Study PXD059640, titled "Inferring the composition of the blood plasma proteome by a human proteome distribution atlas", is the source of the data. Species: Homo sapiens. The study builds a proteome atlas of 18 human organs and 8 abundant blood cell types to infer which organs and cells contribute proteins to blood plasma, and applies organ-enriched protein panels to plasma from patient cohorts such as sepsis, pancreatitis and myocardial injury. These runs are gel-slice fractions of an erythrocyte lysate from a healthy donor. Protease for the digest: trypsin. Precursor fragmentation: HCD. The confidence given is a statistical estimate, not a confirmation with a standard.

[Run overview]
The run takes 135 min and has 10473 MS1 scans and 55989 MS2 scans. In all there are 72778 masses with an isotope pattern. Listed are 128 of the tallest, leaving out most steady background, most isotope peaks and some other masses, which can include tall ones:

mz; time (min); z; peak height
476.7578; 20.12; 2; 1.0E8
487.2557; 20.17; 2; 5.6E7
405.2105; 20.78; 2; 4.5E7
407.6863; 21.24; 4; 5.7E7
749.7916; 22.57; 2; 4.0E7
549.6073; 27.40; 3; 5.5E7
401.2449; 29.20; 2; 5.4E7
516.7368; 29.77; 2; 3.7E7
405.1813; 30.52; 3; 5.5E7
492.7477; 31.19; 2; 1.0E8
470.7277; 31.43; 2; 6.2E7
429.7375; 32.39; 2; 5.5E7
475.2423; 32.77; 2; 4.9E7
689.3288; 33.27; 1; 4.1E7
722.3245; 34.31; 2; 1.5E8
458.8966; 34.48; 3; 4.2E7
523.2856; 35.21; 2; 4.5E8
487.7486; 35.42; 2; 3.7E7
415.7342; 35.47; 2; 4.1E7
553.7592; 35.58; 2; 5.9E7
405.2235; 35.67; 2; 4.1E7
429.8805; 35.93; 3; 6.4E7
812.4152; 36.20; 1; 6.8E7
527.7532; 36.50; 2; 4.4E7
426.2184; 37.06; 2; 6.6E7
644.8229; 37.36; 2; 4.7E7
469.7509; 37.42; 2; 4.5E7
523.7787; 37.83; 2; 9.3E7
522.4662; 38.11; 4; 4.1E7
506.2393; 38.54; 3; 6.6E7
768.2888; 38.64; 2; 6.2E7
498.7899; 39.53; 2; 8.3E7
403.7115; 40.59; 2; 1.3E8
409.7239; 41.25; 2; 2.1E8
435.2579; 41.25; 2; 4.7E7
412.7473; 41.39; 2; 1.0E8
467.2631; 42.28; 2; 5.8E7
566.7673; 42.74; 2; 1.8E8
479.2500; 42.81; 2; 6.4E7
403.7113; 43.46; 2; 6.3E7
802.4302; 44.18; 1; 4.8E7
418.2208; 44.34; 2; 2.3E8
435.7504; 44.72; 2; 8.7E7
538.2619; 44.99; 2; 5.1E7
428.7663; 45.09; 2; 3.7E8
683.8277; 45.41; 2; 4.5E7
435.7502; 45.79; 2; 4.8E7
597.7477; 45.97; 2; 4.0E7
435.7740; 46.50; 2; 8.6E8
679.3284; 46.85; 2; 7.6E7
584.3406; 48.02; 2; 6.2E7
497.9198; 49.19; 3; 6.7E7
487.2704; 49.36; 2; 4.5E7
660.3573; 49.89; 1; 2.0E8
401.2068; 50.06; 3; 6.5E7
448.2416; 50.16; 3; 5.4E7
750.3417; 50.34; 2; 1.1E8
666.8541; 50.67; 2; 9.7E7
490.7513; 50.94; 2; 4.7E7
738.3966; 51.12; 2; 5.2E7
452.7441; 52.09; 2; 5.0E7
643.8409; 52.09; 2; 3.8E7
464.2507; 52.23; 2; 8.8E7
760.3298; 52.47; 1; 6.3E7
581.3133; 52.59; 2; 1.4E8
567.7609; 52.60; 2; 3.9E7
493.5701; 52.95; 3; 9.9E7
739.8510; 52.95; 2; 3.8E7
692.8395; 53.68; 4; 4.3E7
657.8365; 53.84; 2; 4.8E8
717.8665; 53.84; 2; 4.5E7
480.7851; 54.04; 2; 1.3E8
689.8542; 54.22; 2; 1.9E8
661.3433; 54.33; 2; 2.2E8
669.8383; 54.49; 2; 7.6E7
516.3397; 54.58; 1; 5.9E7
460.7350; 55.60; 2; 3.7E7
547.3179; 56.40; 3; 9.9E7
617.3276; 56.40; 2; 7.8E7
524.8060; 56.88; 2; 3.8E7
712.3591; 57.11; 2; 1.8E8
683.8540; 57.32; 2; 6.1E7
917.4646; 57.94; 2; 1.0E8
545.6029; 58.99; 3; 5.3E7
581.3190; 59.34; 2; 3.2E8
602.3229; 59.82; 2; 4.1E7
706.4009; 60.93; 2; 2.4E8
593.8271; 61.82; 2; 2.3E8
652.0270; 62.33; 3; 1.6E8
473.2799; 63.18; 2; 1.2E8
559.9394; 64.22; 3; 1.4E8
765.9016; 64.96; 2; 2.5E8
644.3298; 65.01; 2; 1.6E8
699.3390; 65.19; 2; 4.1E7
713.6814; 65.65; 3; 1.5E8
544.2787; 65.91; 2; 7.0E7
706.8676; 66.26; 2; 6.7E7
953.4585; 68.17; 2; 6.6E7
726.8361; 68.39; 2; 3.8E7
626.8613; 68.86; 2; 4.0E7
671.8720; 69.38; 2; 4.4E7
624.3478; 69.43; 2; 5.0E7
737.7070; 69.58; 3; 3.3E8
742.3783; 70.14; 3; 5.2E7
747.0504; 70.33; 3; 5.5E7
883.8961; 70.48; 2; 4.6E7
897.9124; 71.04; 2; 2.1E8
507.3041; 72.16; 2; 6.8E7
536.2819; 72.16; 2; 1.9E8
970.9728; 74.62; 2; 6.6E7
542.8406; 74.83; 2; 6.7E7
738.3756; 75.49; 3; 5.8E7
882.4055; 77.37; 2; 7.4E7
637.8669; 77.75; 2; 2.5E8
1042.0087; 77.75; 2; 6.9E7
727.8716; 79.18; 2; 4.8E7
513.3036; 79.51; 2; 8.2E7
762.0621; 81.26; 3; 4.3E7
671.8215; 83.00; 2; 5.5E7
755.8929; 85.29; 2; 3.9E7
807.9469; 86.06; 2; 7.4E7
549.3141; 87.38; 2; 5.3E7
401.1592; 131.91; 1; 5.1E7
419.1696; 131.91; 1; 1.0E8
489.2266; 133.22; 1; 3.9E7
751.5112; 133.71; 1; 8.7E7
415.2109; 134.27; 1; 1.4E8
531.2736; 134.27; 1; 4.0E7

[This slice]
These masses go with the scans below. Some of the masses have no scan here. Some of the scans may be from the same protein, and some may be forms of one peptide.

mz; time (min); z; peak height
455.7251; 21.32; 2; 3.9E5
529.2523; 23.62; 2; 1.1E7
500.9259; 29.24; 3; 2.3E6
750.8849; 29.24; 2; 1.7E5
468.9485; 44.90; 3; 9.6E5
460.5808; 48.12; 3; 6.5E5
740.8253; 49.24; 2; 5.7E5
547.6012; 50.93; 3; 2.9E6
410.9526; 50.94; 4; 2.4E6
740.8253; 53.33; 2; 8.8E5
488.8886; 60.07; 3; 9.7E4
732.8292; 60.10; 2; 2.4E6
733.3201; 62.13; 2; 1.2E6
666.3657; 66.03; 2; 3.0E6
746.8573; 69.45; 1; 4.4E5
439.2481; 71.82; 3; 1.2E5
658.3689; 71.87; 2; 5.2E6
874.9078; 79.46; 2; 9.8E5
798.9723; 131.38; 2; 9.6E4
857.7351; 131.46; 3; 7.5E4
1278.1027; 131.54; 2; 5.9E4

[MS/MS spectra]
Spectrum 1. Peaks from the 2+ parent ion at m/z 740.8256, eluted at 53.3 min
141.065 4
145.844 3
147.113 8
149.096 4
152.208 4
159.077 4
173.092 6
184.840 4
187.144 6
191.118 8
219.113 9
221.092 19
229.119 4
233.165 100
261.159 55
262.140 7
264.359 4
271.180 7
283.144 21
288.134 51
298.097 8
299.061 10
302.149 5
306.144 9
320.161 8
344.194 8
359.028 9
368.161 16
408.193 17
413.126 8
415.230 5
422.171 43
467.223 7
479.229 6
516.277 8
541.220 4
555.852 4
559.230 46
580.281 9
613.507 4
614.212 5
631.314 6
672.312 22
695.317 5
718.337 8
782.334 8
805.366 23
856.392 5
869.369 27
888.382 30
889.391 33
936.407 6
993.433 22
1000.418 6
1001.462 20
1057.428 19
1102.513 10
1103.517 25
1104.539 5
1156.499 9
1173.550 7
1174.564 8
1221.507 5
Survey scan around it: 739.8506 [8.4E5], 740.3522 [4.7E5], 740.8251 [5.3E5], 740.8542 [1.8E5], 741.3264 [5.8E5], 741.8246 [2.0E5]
Fragment ions:
- 147.11: y1
- 233.17: a2
- 261.16: b2
- 344.19: y3-CH4SO
- 368.16: internal FYG
- 408.19: y3
- 415.23: y4-CH4SO
- 479.23: y4
- 516.28: y5-CH4SO
- 580.28: y5
- 718.34: y7-CH4SO
- 782.33: y7
- 805.37: y8-CH4SO
- 869.37: y8
- 936.41: y9-CH4SO
- 993.43: y10-CH4SO
- 1000.42: y9
- 1057.43: y10
- 1156.50: y11-CH4SO
Leading candidate: LFYGMSSDTAM(+15.99)NK (prob. 98%)
Protein: GMP reductase 1 (GMPR, P36959)
Probable co-eluting peptide: GTFATLSELHC(+57.02)DK (2+), giving b2 159.08, y2 262.14, b3 306.14, y3 422.17, y4 559.23, y5 672.31

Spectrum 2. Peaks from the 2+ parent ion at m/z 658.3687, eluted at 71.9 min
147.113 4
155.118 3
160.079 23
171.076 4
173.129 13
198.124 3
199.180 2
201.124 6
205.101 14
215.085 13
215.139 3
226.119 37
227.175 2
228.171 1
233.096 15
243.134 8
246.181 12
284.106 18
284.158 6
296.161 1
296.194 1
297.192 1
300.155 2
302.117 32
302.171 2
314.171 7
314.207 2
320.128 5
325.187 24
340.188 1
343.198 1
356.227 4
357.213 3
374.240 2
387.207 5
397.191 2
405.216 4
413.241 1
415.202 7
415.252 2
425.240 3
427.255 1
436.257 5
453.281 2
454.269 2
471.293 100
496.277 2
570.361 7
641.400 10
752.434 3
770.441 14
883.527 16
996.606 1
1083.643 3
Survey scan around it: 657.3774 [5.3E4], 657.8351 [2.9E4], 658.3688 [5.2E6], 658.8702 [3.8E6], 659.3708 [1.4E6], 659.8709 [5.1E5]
Fragment ions:
- 147.11: y1
- 173.13: internal SI-CO
- 198.12: internal PQ-CO
- 199.18: internal IL-CO
- 201.12: internal SI
- 205.10: a2
- 215.09: b2-H2O
- 215.14: internal LE-CO
- 226.12: internal PQ
- 227.18: internal IL
- 228.17: y2-H2O
- 233.10: b2
- 243.13: internal LE
- 246.18: y2
- 284.16: internal TSI-H2O
- 296.16: internal LEA-H2O
- 296.19: internal SIL-H2O
- 300.16: internal EAV
- 302.12: b3-H2O
- 302.17: internal TSI
- 314.17: internal LEA
- 314.21: internal SIL
- 320.13: b3
- 325.19: internal VPQ
- 356.23: y3-H2O
- 357.21: y3-NH3
- 374.24: y3
- 413.24: internal LEAV
- 415.20: b4-H2O
- 415.25: internal TSIL
- 427.26: internal ILEA
- 453.28: y4-H2O
- 454.27: y4-NH3
- 471.29: y4
- 570.36: y5
- 641.40: y6
- 752.43: y7-H2O
- 770.44: y7
- 883.53: y8
- 996.61: y9
- 1083.64: y10
Leading candidate: MTSILEAVPQVK (prob. 99%)
Protein: GMP reductase 1 (GMPR, P36959)

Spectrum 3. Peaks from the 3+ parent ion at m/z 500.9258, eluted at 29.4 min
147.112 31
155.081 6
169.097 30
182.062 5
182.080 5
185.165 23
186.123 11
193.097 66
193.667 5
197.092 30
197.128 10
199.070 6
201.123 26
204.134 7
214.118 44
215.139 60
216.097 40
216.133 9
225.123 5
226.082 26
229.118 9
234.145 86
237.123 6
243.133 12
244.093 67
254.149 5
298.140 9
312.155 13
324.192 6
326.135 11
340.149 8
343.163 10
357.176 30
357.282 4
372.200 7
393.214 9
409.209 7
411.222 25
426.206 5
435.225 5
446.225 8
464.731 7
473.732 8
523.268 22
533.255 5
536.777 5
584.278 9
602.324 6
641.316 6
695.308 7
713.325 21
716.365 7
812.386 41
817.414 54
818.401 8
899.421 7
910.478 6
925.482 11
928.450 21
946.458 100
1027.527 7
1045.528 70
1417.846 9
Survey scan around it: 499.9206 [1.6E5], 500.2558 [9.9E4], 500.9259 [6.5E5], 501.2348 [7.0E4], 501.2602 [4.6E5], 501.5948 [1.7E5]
Fragment ions:
- 147.11: y1
- 186.12: a2
- 197.09: b2-NH3
- 201.12: internal VE-CO
- 214.12: b2
- 215.14: internal EI-CO
- 216.10: internal TN
- 216.13: y2-H2O
- 225.12: internal EI-H2O
- 226.08: internal NE-H2O
- 229.12: internal VE
- 234.15: y2
- 243.13: internal EI
- 244.09: internal NE
- 326.14: b3-NH3
- 343.16: b3
- 357.18: internal NEI
- 372.20: internal TNR
- 409.21: y7^2
- 446.23: y4
- 464.73: y8-H2O^2
- 473.73: y8^2
- 523.27: y9^2
- 602.32: y5
- 716.37: y6
- 817.41: y7
- 928.45: y8-H2O
- 946.46: y8
- 1045.53: y9
Leading candidate: VNEIVETNRPDSK (prob. 99%)
Protein: 26S proteasome non-ATPase regulatory subunit 6 (PSMD6, Q15008)

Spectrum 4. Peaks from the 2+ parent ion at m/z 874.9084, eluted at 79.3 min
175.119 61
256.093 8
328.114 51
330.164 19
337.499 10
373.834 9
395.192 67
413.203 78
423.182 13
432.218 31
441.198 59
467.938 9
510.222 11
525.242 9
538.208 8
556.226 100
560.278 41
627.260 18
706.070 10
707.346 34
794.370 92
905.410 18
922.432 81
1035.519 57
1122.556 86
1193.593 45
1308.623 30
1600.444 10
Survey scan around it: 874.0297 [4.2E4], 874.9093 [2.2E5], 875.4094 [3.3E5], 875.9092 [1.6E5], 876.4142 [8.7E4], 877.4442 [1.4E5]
Fragment ions:
- 175.12: y1
- 328.11: b3
- 330.16: internal DTL
- 413.20: a4
- 423.18: b4-H2O
- 432.22: y3
- 441.20: b4
- 538.21: b5-H2O
- 556.23: b5
- 560.28: y4
- 627.26: b6
- 707.35: y5
- 794.37: y6
- 905.41: y7-NH3
- 922.43: y7
- 1035.52: y8
- 1122.56: y9
- 1193.59: y10
- 1308.62: y11
Leading candidate: (-17.03)-QDTLDASLQSFQQER (prob. 99%)
Protein: Spectrin alpha chain, erythrocytic 1 (SPTA1, P02549)

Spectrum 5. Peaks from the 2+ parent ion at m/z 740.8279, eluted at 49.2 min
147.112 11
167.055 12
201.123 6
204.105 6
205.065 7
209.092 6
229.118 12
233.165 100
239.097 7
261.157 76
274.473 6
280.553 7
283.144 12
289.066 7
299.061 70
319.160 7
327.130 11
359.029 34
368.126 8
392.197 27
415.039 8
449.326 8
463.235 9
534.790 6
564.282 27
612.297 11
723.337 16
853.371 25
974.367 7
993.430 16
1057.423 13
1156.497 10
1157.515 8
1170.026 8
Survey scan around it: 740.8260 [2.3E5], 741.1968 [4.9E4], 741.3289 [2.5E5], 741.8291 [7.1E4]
The same precursor as scan 1, but 4 min earlier. A modification may sit on another residue here, which would move the fragments between the two sites. Recurring here: scan 1's b2, y1 and y10.
Fragment ions:
- 147.11: y1
- 205.07: internal GM(+15.99)
- 233.17: a2
- 261.16: b2
- 368.13: internal YGM(+15.99)
- 392.20: y3
- 463.24: y4
- 564.28: y5
- 853.37: y8
- 993.43: y10-CH4SO
- 1057.42: y10
- 1156.50: y11-CH4SO
Leading candidate: LFYGM(+15.99)SSDTAMNK (prob. 99%)
Protein: GMP reductase 1 (GMPR, P36959)

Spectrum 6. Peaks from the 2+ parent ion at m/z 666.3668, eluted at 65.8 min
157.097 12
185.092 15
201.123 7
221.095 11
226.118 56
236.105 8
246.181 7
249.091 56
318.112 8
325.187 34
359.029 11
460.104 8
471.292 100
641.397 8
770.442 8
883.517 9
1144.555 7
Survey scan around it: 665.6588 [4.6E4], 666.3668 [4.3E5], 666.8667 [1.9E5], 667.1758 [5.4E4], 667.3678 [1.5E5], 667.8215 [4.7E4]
Against scan 2, this peptide measures about 16.00 Da heavier. The peaks in common include that scan's y2, y4, y6, y7 and y8. Moved by the same mass: that scan's b2 to 249.09.
Fragment ions:
- 185.09: b2-CH4SO
- 201.12: internal SI
- 221.10: a2
- 226.12: internal PQ
- 246.18: y2
- 249.09: b2
- 318.11: b3-H2O
- 325.19: internal VPQ
- 471.29: y4
- 641.40: y6
- 770.44: y7
- 883.52: y8
Leading candidate: M(+15.99)TSILEAVPQVK (prob. 99%)
Protein: GMP reductase 1 (GMPR, P36959)

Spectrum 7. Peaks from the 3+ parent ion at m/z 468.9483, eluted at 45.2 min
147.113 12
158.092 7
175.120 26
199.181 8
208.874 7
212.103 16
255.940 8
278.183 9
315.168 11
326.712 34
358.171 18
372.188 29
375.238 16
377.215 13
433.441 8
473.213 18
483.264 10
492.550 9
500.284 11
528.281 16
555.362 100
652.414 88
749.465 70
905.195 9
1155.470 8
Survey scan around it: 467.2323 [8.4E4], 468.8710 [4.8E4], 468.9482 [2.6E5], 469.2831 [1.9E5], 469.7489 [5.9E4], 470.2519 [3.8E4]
Fragment ions:
- 158.09: y1-NH3
- 175.12: y1
- 278.18: y5^2
- 326.71: y6^2
- 358.17: b4
- 375.24: y7^2
- 377.22: b8^2
- 500.28: a6
- 528.28: b6
- 555.36: y5
- 652.41: y6
- 749.47: y7
Leading candidate: KGGDGIKPPPIIGR (prob. 90%)
Protein: Obg-like ATPase 1 (OLA1, Q9NTK5)

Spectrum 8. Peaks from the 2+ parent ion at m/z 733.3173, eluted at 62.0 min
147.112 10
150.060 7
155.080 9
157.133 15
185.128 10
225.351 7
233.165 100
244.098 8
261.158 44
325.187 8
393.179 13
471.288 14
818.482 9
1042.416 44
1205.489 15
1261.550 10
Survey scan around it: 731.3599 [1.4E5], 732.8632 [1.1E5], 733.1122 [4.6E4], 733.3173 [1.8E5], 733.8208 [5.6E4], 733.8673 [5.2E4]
Against scan 1, the neutral mass is about 15.02 Da lighter. Shared peaks include that scan's b2 and y1. Shifted by that mass: that scan's y3 to 393.18, y10 to 1042.42.
Fragment ions:
- 147.11: y1
- 233.17: a2
- 261.16: b2
- 393.18: y3
- 1042.42: y10
- 1205.49: y11
Leading candidate: LFYGMSSDTAMN(+0.98)K (prob. 70%); else something unlisted (prob. 30%)
Protein: GMP reductase 1 (GMPR, P36959), if the peptide is right

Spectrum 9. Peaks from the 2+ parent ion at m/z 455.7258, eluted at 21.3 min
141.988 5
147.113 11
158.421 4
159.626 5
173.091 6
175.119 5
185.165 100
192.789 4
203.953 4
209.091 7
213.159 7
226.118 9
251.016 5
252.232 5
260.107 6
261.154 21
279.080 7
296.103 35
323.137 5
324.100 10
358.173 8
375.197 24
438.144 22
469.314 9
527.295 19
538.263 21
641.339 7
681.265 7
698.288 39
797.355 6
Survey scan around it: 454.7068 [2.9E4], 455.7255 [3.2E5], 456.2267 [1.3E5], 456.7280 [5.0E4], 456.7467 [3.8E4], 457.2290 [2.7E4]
Fragment ions:
- 147.11: y1
- 185.17: a2
- 213.16: b2
- 260.11: internal VC(+57.02)
- 261.15: y2
- 296.10: internal C(+57.02)Y-CO
- 324.10: internal C(+57.02)Y
- 358.17: y3-NH3
- 375.20: y3
- 438.14: internal C(+57.02)YN
- 538.26: y4
- 681.27: y5-NH3
- 698.29: y5
- 797.36: y6
Leading candidate: LVC(+57.02)YNNK (prob. 99%)
Protein: Junctional adhesion molecule A (F11R, Q9Y624)

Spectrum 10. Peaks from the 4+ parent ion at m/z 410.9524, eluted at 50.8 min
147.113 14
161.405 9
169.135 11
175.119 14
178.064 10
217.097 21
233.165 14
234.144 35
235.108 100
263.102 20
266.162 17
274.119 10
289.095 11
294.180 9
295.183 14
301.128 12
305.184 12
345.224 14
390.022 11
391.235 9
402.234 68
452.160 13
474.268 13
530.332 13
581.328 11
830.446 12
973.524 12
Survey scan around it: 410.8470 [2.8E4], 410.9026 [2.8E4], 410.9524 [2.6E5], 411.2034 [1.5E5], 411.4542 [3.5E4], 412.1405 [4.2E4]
Fragment ions:
- 147.11: y1
- 234.14: y2
- 235.11: a2
- 263.10: b2
- 266.16: internal HK
- 274.12: internal LC(+57.02)
- 289.10: internal C(+57.02)Q
- 301.13: internal YH
- 305.18: y3
- 402.23: y4
- 452.16: internal C(+57.02)QY
- 530.33: y5
- 830.45: y7
Leading candidate: FDFLC(+57.02)QYHKPASK (prob. 99%)
Protein: Obg-like ATPase 1 (OLA1, Q9NTK5)

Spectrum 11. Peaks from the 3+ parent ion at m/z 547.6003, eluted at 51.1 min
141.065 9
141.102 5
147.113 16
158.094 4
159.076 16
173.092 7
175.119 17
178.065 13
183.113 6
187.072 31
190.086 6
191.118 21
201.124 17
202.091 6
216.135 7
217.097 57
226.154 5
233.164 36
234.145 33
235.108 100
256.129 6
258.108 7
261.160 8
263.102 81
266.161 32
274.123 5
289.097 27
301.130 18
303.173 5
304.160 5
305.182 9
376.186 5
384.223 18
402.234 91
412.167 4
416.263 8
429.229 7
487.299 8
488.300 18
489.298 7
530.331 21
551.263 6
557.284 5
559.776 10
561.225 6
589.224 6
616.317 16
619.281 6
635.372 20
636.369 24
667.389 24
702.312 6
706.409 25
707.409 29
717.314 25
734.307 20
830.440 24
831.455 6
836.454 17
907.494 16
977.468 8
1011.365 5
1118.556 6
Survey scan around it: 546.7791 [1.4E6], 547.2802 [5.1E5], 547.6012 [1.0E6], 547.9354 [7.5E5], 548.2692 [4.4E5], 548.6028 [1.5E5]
The same neutral mass as scan 10, at another charge and at about the same time. The peaks in common include scan 10's b2, y1, y2, y3, y4 and y5.
Fragment ions:
- 141.07: internal AS-H2O
- 147.11: y1
- 159.08: internal AS
- 216.14: y2-H2O
- 226.15: internal KP
- 233.16: internal FL-CO
- 234.15: y2
- 235.11: a2
- 256.13: internal PAS
- 261.16: internal FL
- 263.10: b2
- 266.16: internal HK
- 274.12: internal LC(+57.02)
- 289.10: internal C(+57.02)Q
- 301.13: internal YH
- 305.18: y3
- 376.19: internal DFL
- 384.22: y4-H2O
- 402.23: y4
- 530.33: y5
- 551.26: y9-NH3^2
- 557.28: internal QYHK
- 559.78: y9^2
- 589.22: internal C(+57.02)QYH
- 616.32: y10^2
- 667.39: y6
- 1118.56: y9
Leading candidate: FDFLC(+57.02)QYHKPASK (prob. 99%)
Protein: Obg-like ATPase 1 (OLA1, Q9NTK5)

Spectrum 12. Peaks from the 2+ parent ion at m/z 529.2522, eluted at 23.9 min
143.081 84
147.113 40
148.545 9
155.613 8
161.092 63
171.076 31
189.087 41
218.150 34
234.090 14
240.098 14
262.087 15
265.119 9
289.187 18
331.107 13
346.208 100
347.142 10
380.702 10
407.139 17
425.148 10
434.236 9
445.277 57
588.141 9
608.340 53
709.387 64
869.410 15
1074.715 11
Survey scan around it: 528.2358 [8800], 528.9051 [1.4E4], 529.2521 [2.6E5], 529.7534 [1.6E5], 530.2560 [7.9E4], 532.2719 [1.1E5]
Fragment ions:
- 143.08: internal AA
- 147.11: y1
- 161.09: a2
- 171.08: b2-H2O
- 189.09: b2
- 218.15: y2
- 234.09: internal TC(+57.02)-CO
- 262.09: internal TC(+57.02)
- 265.12: internal TY
- 289.19: y3
- 331.11: b3-H2O
- 346.21: y4
- 407.14: internal C(+57.02)TY-H2O
- 425.15: internal C(+57.02)TY
- 445.28: y5
- 608.34: y6
- 709.39: y7
- 869.41: y8
Leading candidate: STC(+57.02)TYVGAAK (prob. 99%)
Protein: GMP reductase 1 (GMPR, P36959) (or a close relative)

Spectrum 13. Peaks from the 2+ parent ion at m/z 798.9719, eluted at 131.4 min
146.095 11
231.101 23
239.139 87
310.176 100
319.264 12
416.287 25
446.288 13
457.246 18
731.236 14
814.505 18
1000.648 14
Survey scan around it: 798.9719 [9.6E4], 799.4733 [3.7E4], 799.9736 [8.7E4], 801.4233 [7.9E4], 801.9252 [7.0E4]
Fragment ions:
- 239.14: b2
- 310.18: b3
- 416.29: y4
- 457.25: b4
- 814.51: y8
Leading candidate: (+27.99)-IPAFLNVVDIAGLVK (prob. 40%); else something unlisted (prob. 60%)
Protein: Obg-like ATPase 1 (OLA1, Q9NTK5), if the peptide is right

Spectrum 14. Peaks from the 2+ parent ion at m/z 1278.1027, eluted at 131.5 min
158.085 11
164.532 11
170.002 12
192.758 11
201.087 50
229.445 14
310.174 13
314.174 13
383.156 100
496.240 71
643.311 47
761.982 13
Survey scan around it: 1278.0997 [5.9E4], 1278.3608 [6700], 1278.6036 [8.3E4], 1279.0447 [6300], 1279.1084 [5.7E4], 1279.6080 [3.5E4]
Fragment ions:
- 201.09: internal AE
- 310.17: y2
- 383.16: b4
- 496.24: b5
- 643.31: b6
Leading candidate: (-17.03)-QAAELFLDTVSTFTSYELMDYK (prob. 60%); else something unlisted (prob. 40%)
Protein: 26S proteasome non-ATPase regulatory subunit 6 (PSMD6, Q15008), if the peptide is right

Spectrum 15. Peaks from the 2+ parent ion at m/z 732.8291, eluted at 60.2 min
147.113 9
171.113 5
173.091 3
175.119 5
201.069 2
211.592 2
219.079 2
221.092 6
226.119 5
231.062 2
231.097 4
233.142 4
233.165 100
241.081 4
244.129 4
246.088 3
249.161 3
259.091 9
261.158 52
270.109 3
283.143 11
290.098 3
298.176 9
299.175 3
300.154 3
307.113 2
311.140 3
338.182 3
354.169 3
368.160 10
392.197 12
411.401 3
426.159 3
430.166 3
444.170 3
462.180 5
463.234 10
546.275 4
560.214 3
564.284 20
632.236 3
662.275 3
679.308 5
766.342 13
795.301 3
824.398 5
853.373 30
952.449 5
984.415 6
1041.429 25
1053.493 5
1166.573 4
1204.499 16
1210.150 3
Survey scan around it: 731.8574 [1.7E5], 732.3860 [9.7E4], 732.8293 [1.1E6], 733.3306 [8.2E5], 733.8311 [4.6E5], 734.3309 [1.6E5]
Relative to scan 1, this peptide measures about 15.99 Da lighter. The peaks in common include scan 1's b2 and y1. Moved by the same mass: scan 1's y3 to 392.20, y4 to 463.23, y5 to 564.28, y7 to 766.34, y8 to 853.37.
Fragment ions:
- 147.11: y1
- 173.09: internal TA
- 201.07: internal MS-H2O
- 219.08: internal MS
- 221.09: internal YG
- 233.17: a2
- 244.13: y2-NH3
- 261.16: b2
- 283.14: internal FY-CO
- 290.10: internal SSD
- 311.14: internal FY
- 368.16: internal FYG
- 392.20: y3
- 463.23: y4
- 546.28: y5-H2O
- 564.28: y5
- 662.28: y6-NH3
- 679.31: y6
- 766.34: y7
- 853.37: y8
- 984.42: y9
- 1041.43: y10
- 1204.50: b11
Leading candidate: LFYGMSSDTAMNK (prob. 99%)
Protein: GMP reductase 1 (GMPR, P36959)

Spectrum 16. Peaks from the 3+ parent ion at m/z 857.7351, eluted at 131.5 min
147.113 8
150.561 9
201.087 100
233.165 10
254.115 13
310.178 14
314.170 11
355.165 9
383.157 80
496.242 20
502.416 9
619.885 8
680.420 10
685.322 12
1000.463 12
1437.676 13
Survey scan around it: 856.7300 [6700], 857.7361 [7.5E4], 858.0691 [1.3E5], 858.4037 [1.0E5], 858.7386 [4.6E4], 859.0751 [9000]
Fragment ions:
- 147.11: y1
- 201.09: internal AE
- 254.12: b3
- 310.18: y2
- 314.17: internal AEL
- 355.17: a4
- 383.16: b4
- 496.24: b5
- 685.32: y5
- 1000.46: y8-CH4SO
Leading candidate: (-17.03)-QAAELFLDTVSTFTSYELM(+15.99)DYK (prob. 90%)
Protein: 26S proteasome non-ATPase regulatory subunit 6 (PSMD6, Q15008)

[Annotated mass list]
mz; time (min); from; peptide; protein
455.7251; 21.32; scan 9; LVC(+57.02)YNNK; F11R
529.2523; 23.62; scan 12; STC(+57.02)TYVGAAK; GMPR (or a close relative)
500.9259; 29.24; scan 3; VNEIVETNRPDSK; PSMD6
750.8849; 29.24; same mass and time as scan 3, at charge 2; VNEIVETNRPDSK; PSMD6
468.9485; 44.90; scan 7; KGGDGIKPPPIIGR; OLA1
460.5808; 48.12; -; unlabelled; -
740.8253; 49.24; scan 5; LFYGM(+15.99)SSDTAMNK; GMPR
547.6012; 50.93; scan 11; FDFLC(+57.02)QYHKPASK; OLA1
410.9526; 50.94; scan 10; FDFLC(+57.02)QYHKPASK; OLA1
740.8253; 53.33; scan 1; LFYGMSSDTAM(+15.99)NK; GMPR
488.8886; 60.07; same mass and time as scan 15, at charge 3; LFYGMSSDTAMNK; GMPR
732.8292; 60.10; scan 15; LFYGMSSDTAMNK; GMPR
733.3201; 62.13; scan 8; LFYGMSSDTAMN(+0.98)K (uncertain); GMPR, if the peptide is right
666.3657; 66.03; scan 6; M(+15.99)TSILEAVPQVK; GMPR
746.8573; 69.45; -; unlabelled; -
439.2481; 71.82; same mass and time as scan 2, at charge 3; MTSILEAVPQVK; GMPR
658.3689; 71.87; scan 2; MTSILEAVPQVK; GMPR
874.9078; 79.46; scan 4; (-17.03)-QDTLDASLQSFQQER; SPTA1
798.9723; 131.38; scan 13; (+27.99)-IPAFLNVVDIAGLVK (only a guess); OLA1, if the peptide is right
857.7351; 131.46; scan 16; (-17.03)-QAAELFLDTVSTFTSYELM(+15.99)DYK; PSMD6
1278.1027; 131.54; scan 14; (-17.03)-QAAELFLDTVSTFTSYELMDYK (uncertain); PSMD6, if the peptide is right

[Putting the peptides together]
- Scans 1, 2, 5, 6, 12 and 15: 3 peptides of GMP reductase 1 (GMPR, P36959). These scans cover residues 113-124, 265-277 and 314-323 of its 345 residues. 1 of the peptides could also come from a close relative. Scan 8 may belong here too.
- Scans 3 and 16: 2 peptides of 26S proteasome non-ATPase regulatory subunit 6 (PSMD6, Q15008). These scans cover residues 196-217 and 350-362 of its 389 residues. Scan 14 may belong here too.
- Scans 7, 10 and 11: 2 peptides of Obg-like ATPase 1 (OLA1, Q9NTK5). These scans cover residues 5-18 and 71-83 of its 396 residues. Scan 13 may belong here too.